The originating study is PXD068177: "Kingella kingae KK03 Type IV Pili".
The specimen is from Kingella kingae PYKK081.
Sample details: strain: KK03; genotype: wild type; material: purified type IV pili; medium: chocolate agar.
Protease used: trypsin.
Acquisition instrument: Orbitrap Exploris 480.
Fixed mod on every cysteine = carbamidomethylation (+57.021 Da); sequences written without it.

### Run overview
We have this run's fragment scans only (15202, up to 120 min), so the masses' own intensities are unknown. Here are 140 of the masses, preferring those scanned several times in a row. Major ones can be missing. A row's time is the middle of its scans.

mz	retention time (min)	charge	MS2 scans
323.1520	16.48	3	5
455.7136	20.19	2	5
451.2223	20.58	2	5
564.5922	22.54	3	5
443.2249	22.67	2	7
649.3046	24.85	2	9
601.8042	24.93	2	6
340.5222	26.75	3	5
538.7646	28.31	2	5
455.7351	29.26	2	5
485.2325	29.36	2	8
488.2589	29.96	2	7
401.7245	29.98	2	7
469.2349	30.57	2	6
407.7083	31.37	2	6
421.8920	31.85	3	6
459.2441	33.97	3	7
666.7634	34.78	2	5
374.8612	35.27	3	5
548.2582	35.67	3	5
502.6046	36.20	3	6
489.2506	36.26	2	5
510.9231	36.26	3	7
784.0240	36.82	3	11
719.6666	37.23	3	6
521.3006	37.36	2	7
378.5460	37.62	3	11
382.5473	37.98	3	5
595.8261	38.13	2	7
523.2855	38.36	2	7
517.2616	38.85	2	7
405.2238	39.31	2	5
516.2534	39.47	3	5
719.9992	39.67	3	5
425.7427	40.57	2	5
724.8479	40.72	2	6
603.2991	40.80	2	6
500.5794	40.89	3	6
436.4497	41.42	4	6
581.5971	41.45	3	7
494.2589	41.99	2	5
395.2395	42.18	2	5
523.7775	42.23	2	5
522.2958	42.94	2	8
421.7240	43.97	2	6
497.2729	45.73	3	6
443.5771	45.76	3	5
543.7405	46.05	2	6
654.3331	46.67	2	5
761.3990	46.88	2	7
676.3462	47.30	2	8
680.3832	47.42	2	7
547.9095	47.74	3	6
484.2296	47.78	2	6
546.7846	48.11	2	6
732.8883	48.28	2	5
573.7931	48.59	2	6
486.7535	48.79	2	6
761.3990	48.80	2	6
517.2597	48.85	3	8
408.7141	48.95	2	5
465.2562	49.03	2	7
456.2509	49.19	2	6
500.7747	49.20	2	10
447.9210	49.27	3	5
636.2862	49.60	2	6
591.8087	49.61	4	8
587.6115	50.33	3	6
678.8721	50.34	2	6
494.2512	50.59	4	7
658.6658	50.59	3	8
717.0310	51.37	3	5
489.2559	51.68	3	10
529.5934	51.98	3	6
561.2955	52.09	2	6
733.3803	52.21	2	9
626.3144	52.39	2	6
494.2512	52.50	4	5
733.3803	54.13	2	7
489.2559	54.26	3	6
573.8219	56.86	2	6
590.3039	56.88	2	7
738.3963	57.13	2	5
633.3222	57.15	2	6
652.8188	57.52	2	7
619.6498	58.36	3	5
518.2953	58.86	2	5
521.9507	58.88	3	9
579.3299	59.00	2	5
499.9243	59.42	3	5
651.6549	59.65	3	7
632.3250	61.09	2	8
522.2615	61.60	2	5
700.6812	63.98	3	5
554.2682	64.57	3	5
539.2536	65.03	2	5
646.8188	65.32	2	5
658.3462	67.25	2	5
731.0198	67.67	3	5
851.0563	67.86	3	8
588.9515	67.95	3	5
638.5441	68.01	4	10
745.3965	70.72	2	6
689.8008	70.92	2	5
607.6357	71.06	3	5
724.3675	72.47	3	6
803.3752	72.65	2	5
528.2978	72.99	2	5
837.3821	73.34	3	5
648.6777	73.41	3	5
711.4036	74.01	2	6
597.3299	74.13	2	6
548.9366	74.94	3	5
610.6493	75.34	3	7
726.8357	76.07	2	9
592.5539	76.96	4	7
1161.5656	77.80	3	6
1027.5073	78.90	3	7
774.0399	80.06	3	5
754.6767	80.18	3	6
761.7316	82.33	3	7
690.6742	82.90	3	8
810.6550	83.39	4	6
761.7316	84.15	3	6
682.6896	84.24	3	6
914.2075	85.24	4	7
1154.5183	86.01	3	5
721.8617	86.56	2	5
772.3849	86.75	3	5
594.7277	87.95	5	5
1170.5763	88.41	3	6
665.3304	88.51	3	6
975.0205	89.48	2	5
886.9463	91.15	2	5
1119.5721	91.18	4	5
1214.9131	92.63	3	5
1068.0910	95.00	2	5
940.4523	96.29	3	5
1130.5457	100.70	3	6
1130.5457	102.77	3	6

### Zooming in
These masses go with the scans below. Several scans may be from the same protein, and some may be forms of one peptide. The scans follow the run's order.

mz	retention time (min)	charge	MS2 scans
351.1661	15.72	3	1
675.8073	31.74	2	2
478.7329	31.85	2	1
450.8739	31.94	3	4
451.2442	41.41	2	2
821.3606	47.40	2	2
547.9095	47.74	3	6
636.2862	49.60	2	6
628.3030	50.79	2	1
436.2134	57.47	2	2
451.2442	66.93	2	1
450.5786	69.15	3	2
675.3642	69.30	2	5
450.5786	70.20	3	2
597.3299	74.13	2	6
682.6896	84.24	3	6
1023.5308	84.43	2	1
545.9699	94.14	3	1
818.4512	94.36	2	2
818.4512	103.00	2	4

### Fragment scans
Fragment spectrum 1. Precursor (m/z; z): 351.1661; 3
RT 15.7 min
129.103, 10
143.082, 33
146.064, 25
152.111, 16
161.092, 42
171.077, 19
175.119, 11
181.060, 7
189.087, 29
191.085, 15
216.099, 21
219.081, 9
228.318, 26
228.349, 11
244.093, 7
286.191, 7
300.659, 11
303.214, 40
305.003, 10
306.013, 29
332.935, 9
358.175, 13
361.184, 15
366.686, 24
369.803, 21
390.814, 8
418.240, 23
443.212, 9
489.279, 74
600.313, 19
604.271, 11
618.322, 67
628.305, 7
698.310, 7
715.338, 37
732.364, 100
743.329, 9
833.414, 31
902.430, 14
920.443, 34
Peak assignments: y2 303.214 | y2^2+ 152.111 | y3 418.240 | y4 489.279 | y5 618.322 | y6 732.364 | y6^2+ 366.686 | y7 833.414 | y8 920.443 | b2 219.081 | y1-H2O 129.103 | y2-NH3 286.191 | y5-H2O 600.313 | y5-H2O^2+ 300.659 | y6-NH3 715.338 | y6-NH3^2+ 358.175 | y8-H2O 902.430 | a2 191.085 | int ST-CO 161.092 | int ST-H2O 171.077 | int ST 189.087 | int TN 216.099 | int NE 244.093
Peptide: MSTNEADRK, 99%
Protein: Tfp pilus assembly protein PilX (NCTC10529_01296, A0AAX2J3V8)

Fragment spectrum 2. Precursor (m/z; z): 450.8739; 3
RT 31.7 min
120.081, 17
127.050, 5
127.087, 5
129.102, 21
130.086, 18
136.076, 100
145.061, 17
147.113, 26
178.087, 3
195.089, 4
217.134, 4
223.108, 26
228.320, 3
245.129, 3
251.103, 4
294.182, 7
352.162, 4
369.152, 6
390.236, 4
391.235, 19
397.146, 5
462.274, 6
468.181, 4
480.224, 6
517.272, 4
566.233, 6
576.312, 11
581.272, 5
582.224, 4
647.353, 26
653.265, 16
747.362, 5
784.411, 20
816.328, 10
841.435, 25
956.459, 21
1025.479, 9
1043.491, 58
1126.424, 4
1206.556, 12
Peak assignments: y1 147.113 | y2 294.182 | y3 391.235 | y4 462.274 | y5 576.312 | y6 647.353 | y7 784.411 | y8 841.435 | y9 956.459 | y10 1043.491 | y11 1206.556 | b2 145.061 | y1-H2O 129.102 | y1-NH3 130.086 | y10-H2O 1025.479 | b2-H2O 127.050 | int GH 195.089 | int PF-CO 217.134 | int SY-CO 223.108 | int PF 245.129 | int SY 251.103 | int SDGH 397.146 | Imm-F 120.081 | Imm-Y 136.076
Peptide: GSYSDGHANAPFK, 99%
Protein: Tfp pilus assembly protein PilX (NCTC10529_01296, A0AAX2J3V8)

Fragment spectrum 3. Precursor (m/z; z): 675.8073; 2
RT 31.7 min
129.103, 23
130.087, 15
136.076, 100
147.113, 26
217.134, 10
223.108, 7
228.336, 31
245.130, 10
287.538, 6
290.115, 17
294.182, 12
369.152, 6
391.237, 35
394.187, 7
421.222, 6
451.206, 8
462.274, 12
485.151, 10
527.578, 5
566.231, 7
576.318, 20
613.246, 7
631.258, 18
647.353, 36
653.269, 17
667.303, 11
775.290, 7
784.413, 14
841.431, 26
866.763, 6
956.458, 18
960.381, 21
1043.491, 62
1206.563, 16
Same neutral mass as scan 2, in a different charge state and at about the same time. Recurring here: scan 2's y4, y5, y6, y7, y8, y9, y10 and y11.
Peak assignments: y1 147.113 | y2 294.182 | y3 391.237 | y4 462.274 | y5 576.318 | y6 647.353 | y7 784.413 | y8 841.431 | y8^2+ 421.222 | y9 956.458 | y10 1043.491 | y11 1206.563 | b8 775.290 | b10 960.381 | y1-H2O 129.103 | y1-NH3 130.087 | b3-H2O 290.115 | precursor-NH3^2+ 667.303 | int PF-CO 217.134 | int PF 245.130 | int HANA 394.187 | Imm-Y 136.076
Peptide: GSYSDGHANAPFK, 99%
Protein: Tfp pilus assembly protein PilX (NCTC10529_01296, A0AAX2J3V8)

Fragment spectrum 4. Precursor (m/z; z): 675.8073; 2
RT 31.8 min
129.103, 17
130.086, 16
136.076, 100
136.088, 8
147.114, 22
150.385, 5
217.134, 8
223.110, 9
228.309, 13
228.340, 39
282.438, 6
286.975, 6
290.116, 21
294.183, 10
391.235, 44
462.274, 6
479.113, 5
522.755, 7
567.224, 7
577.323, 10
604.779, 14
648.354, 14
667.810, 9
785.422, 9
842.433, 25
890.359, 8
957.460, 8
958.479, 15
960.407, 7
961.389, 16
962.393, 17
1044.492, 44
Same precursor as scan 3 and at about the same time. The peaks in common include scan 3's y1, y2, y3 and y4.
Peak assignments: y1 147.114 | y2 294.183 | y3 391.235 | y4 462.274 | y1-H2O 129.103 | y1-NH3 130.086 | b3-H2O 290.116 | Imm-Y 136.076
Peptide: GSYSDGHANAPFK, 90%
Protein: Tfp pilus assembly protein PilX (NCTC10529_01296, A0AAX2J3V8)

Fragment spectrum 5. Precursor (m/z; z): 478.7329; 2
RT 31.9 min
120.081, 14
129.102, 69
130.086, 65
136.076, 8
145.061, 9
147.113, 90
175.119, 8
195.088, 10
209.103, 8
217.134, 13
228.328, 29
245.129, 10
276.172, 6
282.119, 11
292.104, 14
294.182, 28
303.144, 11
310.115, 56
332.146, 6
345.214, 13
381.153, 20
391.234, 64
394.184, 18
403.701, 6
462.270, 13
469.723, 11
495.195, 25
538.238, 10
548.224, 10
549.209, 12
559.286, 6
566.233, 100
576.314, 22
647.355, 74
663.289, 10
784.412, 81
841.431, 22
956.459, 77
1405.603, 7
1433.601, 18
Relative to scan 2, the neutral mass is about 394.15 Da lighter. Recurring here: that scan's y1, y2, y3, y4, y5, y6, y7 and y8.
Peak assignments: y1 147.113 | y2 294.182 | y3 391.234 | y4 462.270 | y5 576.314 | y6 647.355 | y7 784.412 | y8 841.431 | b3 310.115 | b4 381.153 | b5 495.195 | b6 566.233 | b7 663.289 | b7^2+ 332.146 | y1-H2O 129.102 | y1-NH3 130.086 | y2-H2O 276.172 | y5-NH3 559.286 | b3-H2O 292.104 | b6-H2O 548.224 | b6-NH3 549.209 | a2 145.061 | a3 282.119 | a6 538.238 | precursor-H2O^2+ 469.723 | precursor 956.459 | int GH 195.088 | int HA 209.103 | int PF-CO 217.134 | int PF 245.129 | int HANA 394.184 | Imm-F 120.081
Peptide: DGHANAPFK, 99%
Protein: Tfp pilus assembly protein PilX (NCTC10529_01296, A0AAX2J3V8)

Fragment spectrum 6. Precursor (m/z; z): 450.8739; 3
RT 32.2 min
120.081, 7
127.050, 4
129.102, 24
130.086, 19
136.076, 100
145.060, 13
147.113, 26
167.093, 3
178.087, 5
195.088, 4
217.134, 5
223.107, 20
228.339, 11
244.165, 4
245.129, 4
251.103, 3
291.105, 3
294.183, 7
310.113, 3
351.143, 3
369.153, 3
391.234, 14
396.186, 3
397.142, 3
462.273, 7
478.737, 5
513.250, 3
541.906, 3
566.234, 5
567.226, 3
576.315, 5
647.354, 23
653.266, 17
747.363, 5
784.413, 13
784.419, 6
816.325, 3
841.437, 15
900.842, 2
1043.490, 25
The same precursor as scan 2 and at about the same time. The peaks in common include that scan's y2, y3, y4, y5, y6, y7, y8 and y10.
Peak assignments: y1 147.113 | y2 294.183 | y3 391.234 | y4 462.273 | y5 576.315 | y6 647.354 | y7 784.413 | y8 841.437 | y9^2+ 478.737 | y10 1043.490 | b2 145.060 | y1-H2O 129.102 | y1-NH3 130.086 | y10-H2O^2+ 513.250 | b2-H2O 127.050 | int GH-CO 167.093 | int GH 195.088 | int PF-CO 217.134 | int SY-CO 223.107 | int PF 245.129 | int SY 251.103 | int DGH 310.113 | Imm-F 120.081 | Imm-Y 136.076
Peptide: GSYSDGHANAPFK, 99%
Protein: Tfp pilus assembly protein PilX (NCTC10529_01296, A0AAX2J3V8)

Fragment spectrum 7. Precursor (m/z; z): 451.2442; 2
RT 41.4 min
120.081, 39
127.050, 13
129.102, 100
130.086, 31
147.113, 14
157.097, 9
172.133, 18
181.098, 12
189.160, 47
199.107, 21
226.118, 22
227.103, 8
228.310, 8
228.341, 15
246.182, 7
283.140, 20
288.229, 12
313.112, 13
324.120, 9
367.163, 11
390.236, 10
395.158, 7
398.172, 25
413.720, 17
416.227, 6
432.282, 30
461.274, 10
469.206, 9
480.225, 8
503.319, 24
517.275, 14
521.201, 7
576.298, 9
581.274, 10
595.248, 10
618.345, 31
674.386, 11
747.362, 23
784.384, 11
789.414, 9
Peak assignments: y1 147.113 | y2 246.182 | y1-H2O 129.102 | y1-NH3 130.086
Peptide: DGLCLPVK, 90%
Protein: Tfp pilus assembly protein PilX (NCTC10529_01296, A0AAX2J3V8)
Likely also present: GVGNDAGSVK, charge 2, m/z 452.23; its peaks: b2 157.097 | y4 390.236 | y5 461.274 | y6 576.298 | y8 747.362

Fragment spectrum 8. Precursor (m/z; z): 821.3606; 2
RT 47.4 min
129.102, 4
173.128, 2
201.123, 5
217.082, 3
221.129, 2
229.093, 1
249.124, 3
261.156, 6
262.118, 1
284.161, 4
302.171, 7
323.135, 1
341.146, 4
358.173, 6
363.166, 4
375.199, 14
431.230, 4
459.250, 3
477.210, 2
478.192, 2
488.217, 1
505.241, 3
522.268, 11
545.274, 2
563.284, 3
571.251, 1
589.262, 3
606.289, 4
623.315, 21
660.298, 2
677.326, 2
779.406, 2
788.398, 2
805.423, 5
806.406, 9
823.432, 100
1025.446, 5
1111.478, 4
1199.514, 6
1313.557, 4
Peak assignments: y3 459.250 | y9 1111.478 | b2 217.082 | a3 302.171
Peptide: TDLNSSGTEYDHFR, 60%
Protein: Tfp pilus assembly protein PilX (NCTC10529_01296, A0AAX2J3V8), if the peptide is right

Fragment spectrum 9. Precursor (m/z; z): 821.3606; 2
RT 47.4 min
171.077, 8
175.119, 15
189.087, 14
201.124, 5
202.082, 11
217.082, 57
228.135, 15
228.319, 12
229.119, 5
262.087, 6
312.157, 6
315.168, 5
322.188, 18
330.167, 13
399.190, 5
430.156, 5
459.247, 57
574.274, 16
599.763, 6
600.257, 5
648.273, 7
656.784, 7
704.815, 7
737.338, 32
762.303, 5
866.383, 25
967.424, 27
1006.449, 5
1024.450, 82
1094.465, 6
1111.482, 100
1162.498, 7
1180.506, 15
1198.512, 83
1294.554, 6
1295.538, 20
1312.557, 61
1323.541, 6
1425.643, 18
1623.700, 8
Peak assignments: y1 175.119 | y2 322.188 | y3 459.247 | y4 574.274 | y5 737.338 | y6 866.383 | y7 967.424 | y8 1024.450 | y9 1111.482 | y10 1198.512 | y10^2+ 599.763 | y11 1312.557 | y11^2+ 656.784 | y12 1425.643 | b2 217.082 | b3 330.167 | y9-NH3 1094.465 | y10-H2O 1180.506 | y11-H2O 1294.554 | y11-NH3 1295.538 | y11-NH3^2+ 648.273 | y12-NH3^2+ 704.815 | b3-H2O 312.157 | a2 189.087 | int DL-CO 201.124 | int NS 202.082 | int LN 228.135 | int DL 229.119 | int LNS 315.168
Peptide: TDLNSSGTEYDHFR, 99%
Protein: Tfp pilus assembly protein PilX (NCTC10529_01296, A0AAX2J3V8)

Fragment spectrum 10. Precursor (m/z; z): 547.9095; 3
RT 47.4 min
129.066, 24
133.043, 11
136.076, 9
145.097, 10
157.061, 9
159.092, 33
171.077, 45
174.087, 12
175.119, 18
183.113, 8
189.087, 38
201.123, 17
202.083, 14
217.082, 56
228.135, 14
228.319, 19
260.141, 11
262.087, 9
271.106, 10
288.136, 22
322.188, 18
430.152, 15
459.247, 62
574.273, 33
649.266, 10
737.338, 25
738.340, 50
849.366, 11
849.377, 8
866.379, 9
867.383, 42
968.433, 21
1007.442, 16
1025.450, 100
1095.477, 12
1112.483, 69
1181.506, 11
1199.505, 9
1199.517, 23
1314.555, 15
Same neutral mass as scan 9, in a different charge state and at about the same time. Recurring here: scan 9's b2, y1, y2, y3, y4, y5 and y6.
Peak assignments: y1 175.119 | y2 322.188 | y3 459.247 | y4 574.273 | y5 737.338 | y6 866.379 | b2 217.082 | a2 189.087 | Imm-Y 136.076
Peptide: TDLNSSGTEYDHFR, 99%
Protein: Tfp pilus assembly protein PilX (NCTC10529_01296, A0AAX2J3V8)

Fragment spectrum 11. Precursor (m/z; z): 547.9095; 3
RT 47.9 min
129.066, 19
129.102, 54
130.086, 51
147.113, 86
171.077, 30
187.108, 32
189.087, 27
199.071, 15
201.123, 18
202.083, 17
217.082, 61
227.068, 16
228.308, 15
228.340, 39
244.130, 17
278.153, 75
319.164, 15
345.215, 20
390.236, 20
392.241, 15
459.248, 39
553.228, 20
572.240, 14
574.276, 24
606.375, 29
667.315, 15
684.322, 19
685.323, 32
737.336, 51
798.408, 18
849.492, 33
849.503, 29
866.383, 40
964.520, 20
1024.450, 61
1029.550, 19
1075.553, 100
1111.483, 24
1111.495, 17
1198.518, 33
The same precursor as scan 10 and at about the same time. Recurring here: that scan's b2, y3, y4, y5 and y6.
Peak assignments: y3 459.248 | y4 574.276 | y5 737.336 | y6 866.383 | y8 1024.450 | y9 1111.483 | y10 1198.518 | b2 217.082 | b2-H2O 199.071 | a2 189.087
Peptide: TDLNSSGTEYDHFR, 99%
Protein: Tfp pilus assembly protein PilX (NCTC10529_01296, A0AAX2J3V8)

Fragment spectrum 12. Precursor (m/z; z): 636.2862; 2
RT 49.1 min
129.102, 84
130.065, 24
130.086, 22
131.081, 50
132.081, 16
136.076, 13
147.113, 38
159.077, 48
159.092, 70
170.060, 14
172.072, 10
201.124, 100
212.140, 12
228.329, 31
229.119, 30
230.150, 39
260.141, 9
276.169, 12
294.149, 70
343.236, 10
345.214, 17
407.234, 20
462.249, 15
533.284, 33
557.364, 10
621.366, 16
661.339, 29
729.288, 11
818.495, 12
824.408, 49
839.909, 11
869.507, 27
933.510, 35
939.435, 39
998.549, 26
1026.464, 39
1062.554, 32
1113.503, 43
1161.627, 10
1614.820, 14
Peak assignments: y2 276.169 | y3 462.249 | y4 533.284 | y5 661.339 | y6 824.408 | y7 939.435 | y8 1026.464 | y9 1113.503 | b2 159.077 | a2 131.081 | Imm-Y 136.076 | Imm-W 159.092
Peptide: SASSDYQAWTR, 99%
Protein: Tfp pilus assembly protein PilX (NCTC10529_01296, A0AAX2J3V8)

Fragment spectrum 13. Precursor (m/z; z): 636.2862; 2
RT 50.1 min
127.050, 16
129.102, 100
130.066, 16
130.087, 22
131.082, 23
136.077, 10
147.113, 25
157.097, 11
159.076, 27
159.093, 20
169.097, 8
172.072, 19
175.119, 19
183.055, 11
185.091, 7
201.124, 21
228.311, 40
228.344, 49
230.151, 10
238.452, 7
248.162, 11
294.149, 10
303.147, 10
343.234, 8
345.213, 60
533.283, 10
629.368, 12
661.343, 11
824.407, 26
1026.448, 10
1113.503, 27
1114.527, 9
Same precursor as scan 12. Shared peaks include scan 12's b2, y4, y5, y6 and y9.
Peak assignments: y1 175.119 | y4 533.283 | y5 661.343 | y6 824.407 | y9 1113.503 | b2 159.076 | a2 131.082 | Imm-Y 136.077 | Imm-W 159.093
Peptide: SASSDYQAWTR, 99%
Protein: Tfp pilus assembly protein PilX (NCTC10529_01296, A0AAX2J3V8)

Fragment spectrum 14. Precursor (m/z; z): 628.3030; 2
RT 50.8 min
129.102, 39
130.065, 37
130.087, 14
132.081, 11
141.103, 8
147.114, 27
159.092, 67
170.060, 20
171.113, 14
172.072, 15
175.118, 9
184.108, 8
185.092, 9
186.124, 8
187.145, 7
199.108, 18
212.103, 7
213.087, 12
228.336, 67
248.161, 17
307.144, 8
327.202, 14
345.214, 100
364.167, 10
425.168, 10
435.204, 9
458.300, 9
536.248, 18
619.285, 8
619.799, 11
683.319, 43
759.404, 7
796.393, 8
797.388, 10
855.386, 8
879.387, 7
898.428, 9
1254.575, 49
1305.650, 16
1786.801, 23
Peak assignments: y1 147.114 | y2 307.144 | y3 364.167 | y4 435.204 | y5 536.248 | y6 683.319 | y7 796.393 | y1-H2O 129.102 | y1-NH3 130.087 | b2-H2O 212.103 | b2-NH3 213.087 | precursor-NH3^2+ 619.799
Peptide: QTETIFTAGCK, 99%
Protein: Tfp pilus assembly protein PilX (NCTC10529_01296, A0AAX2J3V8)

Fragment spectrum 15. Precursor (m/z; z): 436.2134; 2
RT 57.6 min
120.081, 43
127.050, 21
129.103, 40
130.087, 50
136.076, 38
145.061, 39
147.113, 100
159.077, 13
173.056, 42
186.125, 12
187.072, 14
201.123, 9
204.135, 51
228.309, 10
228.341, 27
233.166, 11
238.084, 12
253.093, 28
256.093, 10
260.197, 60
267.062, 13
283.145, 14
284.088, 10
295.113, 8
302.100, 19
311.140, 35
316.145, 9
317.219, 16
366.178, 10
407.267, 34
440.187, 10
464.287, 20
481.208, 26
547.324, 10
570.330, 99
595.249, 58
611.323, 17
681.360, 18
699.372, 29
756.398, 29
Peak assignments: y1 147.113 | y2 260.197 | y3 407.267 | y4 570.330 | y5 699.372 | y6 756.398 | b2 173.056 | b3 302.100 | y1-H2O 129.103 | y1-NH3 130.087 | y5-H2O 681.360 | b3-H2O 284.088 | a2 145.061 | int GE-CO 159.077 | int GE 187.072 | int YF-CO 283.145 | int YF 311.140 | Imm-F 120.081 | Imm-Y 136.076
Peptide: DGEYFIK, 99%
Protein: Tfp pilus assembly protein PilX (NCTC10529_01296, A0AAX2J3V8)
Likely also present: HDLDNVM[Oxidation]FIGK, charge 3, m/z 435.55; its peaks: y2 204.135 | b2 253.093 | y3 317.219 | b3 366.178 | y4 464.287 | b4 481.208 | b5 595.249 | y5 611.323

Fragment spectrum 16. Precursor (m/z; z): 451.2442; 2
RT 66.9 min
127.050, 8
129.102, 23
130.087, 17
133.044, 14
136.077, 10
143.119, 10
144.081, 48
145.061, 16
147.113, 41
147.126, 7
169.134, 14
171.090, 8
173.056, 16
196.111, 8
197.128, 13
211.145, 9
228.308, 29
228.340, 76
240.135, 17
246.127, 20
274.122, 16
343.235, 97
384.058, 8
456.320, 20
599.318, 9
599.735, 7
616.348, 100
Peak assignments: y1 147.113 | y3 343.235 | y4 456.320 | y5 616.348 | b2 173.056 | y1-H2O 129.102 | y1-NH3 130.087 | y5-NH3 599.318 | a2 145.061 | int PV-CO 169.134 | int PV 197.128 | int LP 211.145 | int LC-CO 246.127 | int LC 274.122 | Imm-C(cam) 133.044
Peptide: DGLCLPVK, 99%
Protein: Tfp pilus assembly protein PilX (NCTC10529_01296, A0AAX2J3V8)

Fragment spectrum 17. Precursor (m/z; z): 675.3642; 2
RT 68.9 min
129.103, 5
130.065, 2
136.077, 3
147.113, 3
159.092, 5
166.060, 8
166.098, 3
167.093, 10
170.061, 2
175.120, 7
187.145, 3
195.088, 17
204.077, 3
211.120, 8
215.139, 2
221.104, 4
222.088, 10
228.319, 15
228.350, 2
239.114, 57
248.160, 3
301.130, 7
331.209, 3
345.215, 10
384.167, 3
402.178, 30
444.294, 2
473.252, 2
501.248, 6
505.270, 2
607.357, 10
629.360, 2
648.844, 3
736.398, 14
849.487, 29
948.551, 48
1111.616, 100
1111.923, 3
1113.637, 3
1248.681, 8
Peak assignments: y1 175.120 | y3 331.209 | y4 444.294 | y5 607.357 | y6 736.398 | y7 849.487 | y8 948.551 | y9 1111.616 | y10 1248.681 | b2 239.114 | b3 402.178 | b4 501.248 | b2-H2O 221.104 | b3-H2O 384.167 | a2 211.120 | a4 473.252 | int HY 301.130 | int YVIE 505.270 | Imm-Y 136.077
Peptide: THYVIEYLGVR, 99%
Protein: Tfp pilus assembly protein PilX (NCTC10529_01296, A0AAX2J3V8)

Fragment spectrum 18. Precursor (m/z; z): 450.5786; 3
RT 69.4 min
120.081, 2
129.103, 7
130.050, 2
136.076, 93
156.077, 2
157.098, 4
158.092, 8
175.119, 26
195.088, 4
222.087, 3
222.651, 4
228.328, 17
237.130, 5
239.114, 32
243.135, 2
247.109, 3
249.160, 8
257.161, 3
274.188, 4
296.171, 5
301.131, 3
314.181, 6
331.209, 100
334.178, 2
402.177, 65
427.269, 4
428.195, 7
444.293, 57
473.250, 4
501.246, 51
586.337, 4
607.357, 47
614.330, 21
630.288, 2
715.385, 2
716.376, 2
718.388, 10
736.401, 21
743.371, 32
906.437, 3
Same neutral mass as scan 17, at another charge. Recurring here: scan 17's b2, b3, b4, y1, y3, y4, y5 and y6.
Peak assignments: y1 175.119 | y2 274.188 | y3 331.209 | y4 444.293 | y4^2+ 222.651 | y5 607.357 | y6 736.401 | b2 239.114 | b3 402.177 | b4 501.246 | b5 614.330 | b6 743.371 | b7 906.437 | y1-NH3 158.092 | y2-NH3 257.161 | y3-NH3 314.181 | y4-NH3 427.269 | y6-H2O 718.388 | a4 473.250 | a5 586.337 | int GV-CO 129.103 | int GV 157.098 | int IE 243.135 | int HY 301.131 | int YLG 334.178 | Imm-Y 136.076
Peptide: THYVIEYLGVR, 99%
Protein: Tfp pilus assembly protein PilX (NCTC10529_01296, A0AAX2J3V8)

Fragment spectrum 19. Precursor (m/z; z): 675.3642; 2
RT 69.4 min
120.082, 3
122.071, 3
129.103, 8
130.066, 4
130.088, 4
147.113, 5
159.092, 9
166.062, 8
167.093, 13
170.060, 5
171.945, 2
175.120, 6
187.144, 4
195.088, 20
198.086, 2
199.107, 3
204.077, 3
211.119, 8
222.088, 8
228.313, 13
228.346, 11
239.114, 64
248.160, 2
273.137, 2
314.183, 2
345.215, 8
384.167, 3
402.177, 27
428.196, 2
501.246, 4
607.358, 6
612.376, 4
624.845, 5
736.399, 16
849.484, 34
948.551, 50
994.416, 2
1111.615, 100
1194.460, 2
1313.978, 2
The same precursor as scan 17. The peaks in common include scan 17's b3, b4, y1, y5, y6, y7, y8 and y9.
Peak assignments: y1 175.120 | y5 607.358 | y6 736.399 | y7 849.484 | y8 948.551 | y9 1111.615 | y10^2+ 624.845 | b2 239.114 | b3 402.177 | b4 501.246 | y3-NH3 314.183 | b3-H2O 384.167 | a2 211.119
Peptide: THYVIEYLGVR, 99%
Protein: Tfp pilus assembly protein PilX (NCTC10529_01296, A0AAX2J3V8)

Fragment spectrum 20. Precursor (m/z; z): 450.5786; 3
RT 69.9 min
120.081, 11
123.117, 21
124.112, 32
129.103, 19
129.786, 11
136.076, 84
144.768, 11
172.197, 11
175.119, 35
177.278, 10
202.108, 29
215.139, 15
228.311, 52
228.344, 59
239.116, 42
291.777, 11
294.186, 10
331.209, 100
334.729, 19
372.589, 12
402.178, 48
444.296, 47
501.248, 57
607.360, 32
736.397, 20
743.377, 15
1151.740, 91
The same precursor as scan 18. Shared peaks include that scan's b3, b4, b6, y1, y3, y4, y5 and y6.
Peak assignments: y1 175.119 | y3 331.209 | y4 444.296 | y5 607.360 | y6 736.397 | b2 239.116 | b3 402.178 | b4 501.248 | b6 743.377 | Imm-Y 136.076
Peptide: THYVIEYLGVR, 99%
Protein: Tfp pilus assembly protein PilX (NCTC10529_01296, A0AAX2J3V8)

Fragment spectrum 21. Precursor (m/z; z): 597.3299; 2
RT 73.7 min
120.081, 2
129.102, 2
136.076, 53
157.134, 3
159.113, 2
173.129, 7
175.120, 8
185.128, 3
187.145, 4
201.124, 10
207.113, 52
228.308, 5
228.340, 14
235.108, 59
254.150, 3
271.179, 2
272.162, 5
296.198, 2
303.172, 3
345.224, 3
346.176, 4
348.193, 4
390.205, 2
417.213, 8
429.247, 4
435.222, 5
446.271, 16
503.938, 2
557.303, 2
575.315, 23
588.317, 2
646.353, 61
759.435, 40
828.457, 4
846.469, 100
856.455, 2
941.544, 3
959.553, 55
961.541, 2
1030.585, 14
Peak assignments: y1 175.120 | y3 345.224 | y4 446.271 | y5 575.315 | y6 646.353 | y7 759.435 | y8 846.469 | y9 959.553 | y10 1030.585 | b2 235.108 | b3 348.193 | b4 435.222 | y2-NH3 271.179 | y4-NH3 429.247 | y5-H2O 557.303 | y8-H2O 828.457 | y9-H2O 941.544 | b4-H2O 417.213 | a2 207.113 | int AL-CO 157.134 | int LS-CO 173.129 | int AL 185.128 | int LS 201.124 | int ALS-H2O 254.150 | int ALS 272.162 | Imm-Y 136.076
Peptide: YALSLAETGLR, 99%
Protein: Tfp pilus assembly protein PilX (NCTC10529_01296, A0AAX2J3V8)

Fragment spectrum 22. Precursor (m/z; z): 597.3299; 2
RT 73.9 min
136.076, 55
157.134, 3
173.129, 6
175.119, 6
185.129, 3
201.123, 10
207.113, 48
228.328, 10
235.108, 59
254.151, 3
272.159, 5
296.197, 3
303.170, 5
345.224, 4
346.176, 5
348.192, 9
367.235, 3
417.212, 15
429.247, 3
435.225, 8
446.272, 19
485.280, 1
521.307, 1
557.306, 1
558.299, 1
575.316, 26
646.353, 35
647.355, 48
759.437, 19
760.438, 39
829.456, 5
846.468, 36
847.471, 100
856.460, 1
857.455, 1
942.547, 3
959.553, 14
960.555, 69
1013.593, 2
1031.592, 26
The same precursor as scan 21 and at about the same time. Recurring here: that scan's y1, y3, y4, y5, y6, y7, y8 and y9.
Peak assignments: y1 175.119 | y3 345.224 | y4 446.272 | y5 575.316 | y6 646.353 | y7 759.437 | y8 846.468 | y9 959.553 | b2 235.108 | b3 348.192 | b4 435.225 | y4-NH3 429.247 | y5-H2O 557.306 | b4-H2O 417.212 | a2 207.113 | int AL-CO 157.134 | int LS-CO 173.129 | int AL 185.129 | int LS 201.123 | int ALS-H2O 254.151 | int ALS 272.159 | Imm-Y 136.076
Peptide: YALSLAETGLR, 99%
Protein: Tfp pilus assembly protein PilX (NCTC10529_01296, A0AAX2J3V8)

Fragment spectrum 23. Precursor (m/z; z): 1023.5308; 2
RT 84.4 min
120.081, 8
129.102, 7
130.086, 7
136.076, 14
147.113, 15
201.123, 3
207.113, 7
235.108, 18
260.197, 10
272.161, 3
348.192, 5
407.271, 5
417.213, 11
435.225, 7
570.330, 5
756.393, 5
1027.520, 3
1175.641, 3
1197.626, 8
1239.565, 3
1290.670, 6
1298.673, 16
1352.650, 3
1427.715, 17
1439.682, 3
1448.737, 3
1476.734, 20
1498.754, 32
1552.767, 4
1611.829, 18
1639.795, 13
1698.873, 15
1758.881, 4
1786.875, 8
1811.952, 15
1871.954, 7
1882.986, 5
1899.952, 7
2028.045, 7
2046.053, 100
Against scan 21, the neutral mass is about 852.40 Da heavier. Recurring here: that scan's b2, b3 and b4. Moved by the same mass: that scan's y1 to 1027.520 (y8 here), y3 to 1197.626 (y10 here), y4 to 1298.673 (y11 here), y5 to 1427.715 (y12 here), y6 to 1498.754 (y13 here).
Peak assignments: y1 147.113 | y2 260.197 | y4 570.330 | y6 756.393 | y8 1027.520 | y10 1197.626 | y11 1298.673 | y12 1427.715 | y13 1498.754 | y14 1611.829 | y15 1698.873 | y16 1811.952 | y17 1882.986 | b2 235.108 | b3 348.192 | b4 435.225 | b11 1175.641 | b12 1290.670 | b14 1476.734 | b15 1639.795 | b16 1786.875 | b17 1899.952 | y1-H2O 129.102 | y1-NH3 130.086 | b4-H2O 417.213 | a2 207.113 | a14 1448.737 | a16 1758.881 | a17 1871.954 | precursor 2046.053 | int LS 201.123 | int ALS 272.161 | Imm-F 120.081 | Imm-Y 136.076
Peptide: YALSLAETGLRDGEYFIK, 99%
Protein: Tfp pilus assembly protein PilX (NCTC10529_01296, A0AAX2J3V8)

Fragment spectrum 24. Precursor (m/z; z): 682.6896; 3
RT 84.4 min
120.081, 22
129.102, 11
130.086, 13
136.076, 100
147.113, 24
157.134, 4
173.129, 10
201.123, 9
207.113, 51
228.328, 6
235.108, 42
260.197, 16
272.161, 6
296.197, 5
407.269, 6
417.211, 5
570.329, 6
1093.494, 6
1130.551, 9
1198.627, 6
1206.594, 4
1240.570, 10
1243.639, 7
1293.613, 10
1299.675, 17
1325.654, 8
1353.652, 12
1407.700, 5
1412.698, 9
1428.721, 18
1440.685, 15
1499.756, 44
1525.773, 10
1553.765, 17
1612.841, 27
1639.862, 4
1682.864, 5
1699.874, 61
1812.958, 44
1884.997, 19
The same neutral mass as scan 23, in a different charge state and at about the same time. Shared peaks include that scan's b2, y1, y2 and y4.
Peak assignments: y1 147.113 | y2 260.197 | y3 407.269 | y4 570.329 | b2 235.108 | y1-H2O 129.102 | y1-NH3 130.086 | b4-H2O 417.211 | a2 207.113 | int LS-CO 173.129 | int LS 201.123 | int ALS 272.161 | Imm-F 120.081 | Imm-Y 136.076
Peptide: YALSLAETGLRDGEYFIK, 90%
Protein: Tfp pilus assembly protein PilX (NCTC10529_01296, A0AAX2J3V8)

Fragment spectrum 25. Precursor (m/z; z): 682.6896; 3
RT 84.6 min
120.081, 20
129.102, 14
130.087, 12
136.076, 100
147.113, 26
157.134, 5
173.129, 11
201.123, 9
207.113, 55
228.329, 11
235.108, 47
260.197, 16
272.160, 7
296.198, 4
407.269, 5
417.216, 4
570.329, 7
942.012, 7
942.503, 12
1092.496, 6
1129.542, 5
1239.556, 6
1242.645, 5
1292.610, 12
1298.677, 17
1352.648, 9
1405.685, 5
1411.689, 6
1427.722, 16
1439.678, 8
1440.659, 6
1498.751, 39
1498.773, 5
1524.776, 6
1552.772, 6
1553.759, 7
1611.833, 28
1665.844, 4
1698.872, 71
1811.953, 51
Same precursor as scan 24 and at about the same time. The peaks in common include scan 24's b2, y1, y2, y3 and y4.
Peak assignments: y1 147.113 | y2 260.197 | y3 407.269 | y4 570.329 | y11 1298.677 | y12 1427.722 | y13 1498.751 | y14 1611.833 | y15 1698.872 | y16 1811.953 | b2 235.108 | y1-H2O 129.102 | y1-NH3 130.087 | b4-H2O 417.216 | a2 207.113 | int LS-CO 173.129 | int LS 201.123 | int ALS 272.160 | Imm-F 120.081 | Imm-Y 136.076
Peptide: YALSLAETGLRDGEYFIK, 99%
Protein: Tfp pilus assembly protein PilX (NCTC10529_01296, A0AAX2J3V8)

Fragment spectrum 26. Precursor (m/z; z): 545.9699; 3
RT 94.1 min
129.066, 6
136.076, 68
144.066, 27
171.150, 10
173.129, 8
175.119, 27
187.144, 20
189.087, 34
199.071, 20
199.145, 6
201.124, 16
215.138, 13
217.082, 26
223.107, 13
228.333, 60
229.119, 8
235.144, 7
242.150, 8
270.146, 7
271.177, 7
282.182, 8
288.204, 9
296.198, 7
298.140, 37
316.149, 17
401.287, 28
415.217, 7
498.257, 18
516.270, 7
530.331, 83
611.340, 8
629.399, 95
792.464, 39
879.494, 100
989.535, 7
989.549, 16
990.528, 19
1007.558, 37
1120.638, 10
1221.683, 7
Peak assignments: y1 175.119 | y2 288.204 | y3 401.287 | y4 530.331 | y5 629.399 | y6 792.464 | y7 879.494 | y8 1007.558 | y9 1120.638 | y10 1221.683 | y10^2+ 611.340 | b2 217.082 | b3 316.149 | b4 415.217 | b5 516.270 | y2-NH3 271.177 | y8-H2O 989.535 | y8-NH3 990.528 | b2-H2O 199.071 | b3-H2O 298.140 | b5-H2O 498.257 | a2 189.087 | int VV-CO 171.150 | int TV-CO 173.129 | int TL-CO 187.144 | int VV 199.145 | int TV 201.124 | int TL 215.138 | int VE 229.119 | int LQ 242.150 | Imm-Y 136.076
Peptide: DTVVTLQSYVELLR, 99%
Protein: Tfp pilus assembly protein PilX (NCTC10529_01296, A0AAX2J3V8)

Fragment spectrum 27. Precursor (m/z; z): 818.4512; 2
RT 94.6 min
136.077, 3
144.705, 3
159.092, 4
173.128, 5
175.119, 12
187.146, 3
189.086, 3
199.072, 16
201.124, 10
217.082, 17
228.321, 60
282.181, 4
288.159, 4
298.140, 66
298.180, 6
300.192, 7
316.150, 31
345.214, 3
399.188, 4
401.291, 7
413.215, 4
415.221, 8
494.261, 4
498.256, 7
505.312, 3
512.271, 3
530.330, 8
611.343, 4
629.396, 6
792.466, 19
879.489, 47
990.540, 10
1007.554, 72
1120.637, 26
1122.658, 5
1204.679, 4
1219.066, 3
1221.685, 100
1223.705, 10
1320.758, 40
Same neutral mass as scan 26, in a different charge state and at about the same time. Shared peaks include that scan's y4, y5, y6, y7, y8, y9, y10 and y10^2+.
Peak assignments: y1 175.119 | y3 401.291 | y4 530.330 | y5 629.396 | y6 792.466 | y7 879.489 | y8 1007.554 | y9 1120.637 | y10 1221.685 | y10^2+ 611.343 | y11 1320.758 | b2 217.082 | b3 316.150 | b4 415.221 | y8-NH3 990.540 | y10-NH3 1204.679 | b2-H2O 199.072 | b3-H2O 298.140 | b5-H2O 498.256 | a2 189.086 | a3 288.159 | int TV-CO 173.128 | int TV 201.124 | int TVV-H2O 282.181 | int TVV 300.192 | Imm-Y 136.077
Peptide: DTVVTLQSYVELLR, 99%
Protein: Tfp pilus assembly protein PilX (NCTC10529_01296, A0AAX2J3V8)

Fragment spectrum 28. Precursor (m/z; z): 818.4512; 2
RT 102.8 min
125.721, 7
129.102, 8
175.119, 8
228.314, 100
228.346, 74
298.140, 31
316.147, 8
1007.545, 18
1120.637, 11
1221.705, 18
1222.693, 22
The same precursor as scan 27, but 8 min later. The peaks in common include that scan's b3, y1, y8, y9 and y10.
Peak assignments: y1 175.119 | y8 1007.545 | y9 1120.637 | y10 1221.705 | b3 316.147 | b3-H2O 298.140
Peptide: DTVVTLQSYVELLR, 90%
Protein: Tfp pilus assembly protein PilX (NCTC10529_01296, A0AAX2J3V8)

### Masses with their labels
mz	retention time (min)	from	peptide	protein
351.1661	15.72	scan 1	MSTNEADRK	Tfp pilus assembly protein PilX (A0AAX2J3V8)
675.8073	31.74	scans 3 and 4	GSYSDGHANAPFK	Tfp pilus assembly protein PilX (A0AAX2J3V8)
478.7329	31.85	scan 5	DGHANAPFK	Tfp pilus assembly protein PilX (A0AAX2J3V8)
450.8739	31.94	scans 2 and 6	GSYSDGHANAPFK	Tfp pilus assembly protein PilX (A0AAX2J3V8)
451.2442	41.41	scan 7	DGLCLPVK	Tfp pilus assembly protein PilX (A0AAX2J3V8)
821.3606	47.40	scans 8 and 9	TDLNSSGTEYDHFR	Tfp pilus assembly protein PilX (A0AAX2J3V8)
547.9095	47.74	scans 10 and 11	TDLNSSGTEYDHFR	Tfp pilus assembly protein PilX (A0AAX2J3V8)
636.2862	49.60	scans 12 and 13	SASSDYQAWTR	Tfp pilus assembly protein PilX (A0AAX2J3V8)
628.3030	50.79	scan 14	QTETIFTAGCK	Tfp pilus assembly protein PilX (A0AAX2J3V8)
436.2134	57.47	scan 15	DGEYFIK	Tfp pilus assembly protein PilX (A0AAX2J3V8)
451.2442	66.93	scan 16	DGLCLPVK	Tfp pilus assembly protein PilX (A0AAX2J3V8)
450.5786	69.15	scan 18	THYVIEYLGVR	Tfp pilus assembly protein PilX (A0AAX2J3V8)
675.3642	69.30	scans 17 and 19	THYVIEYLGVR	Tfp pilus assembly protein PilX (A0AAX2J3V8)
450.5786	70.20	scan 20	THYVIEYLGVR	Tfp pilus assembly protein PilX (A0AAX2J3V8)
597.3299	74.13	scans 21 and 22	YALSLAETGLR	Tfp pilus assembly protein PilX (A0AAX2J3V8)
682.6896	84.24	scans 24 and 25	YALSLAETGLRDGEYFIK	Tfp pilus assembly protein PilX (A0AAX2J3V8)
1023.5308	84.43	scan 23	YALSLAETGLRDGEYFIK	Tfp pilus assembly protein PilX (A0AAX2J3V8)
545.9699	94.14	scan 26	DTVVTLQSYVELLR	Tfp pilus assembly protein PilX (A0AAX2J3V8)
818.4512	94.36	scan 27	DTVVTLQSYVELLR	Tfp pilus assembly protein PilX (A0AAX2J3V8)
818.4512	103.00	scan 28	DTVVTLQSYVELLR	Tfp pilus assembly protein PilX (A0AAX2J3V8)

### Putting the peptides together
- Scans 1, 2, 3, 4, 5, 6, 7, 9, 10, 11, 12, 13, 14, 15, 16, 17, 18, 19, 20, 21, 22, 23, 24, 25, 26, 27 and 28: 12 peptides of Tfp pilus assembly protein PilX (NCTC10529_01296, A0AAX2J3V8). These scans cover residues 42-68, 74-105, 109-119, 154-178 and 189-202 of its 202 residues. Scan 8 may belong here too.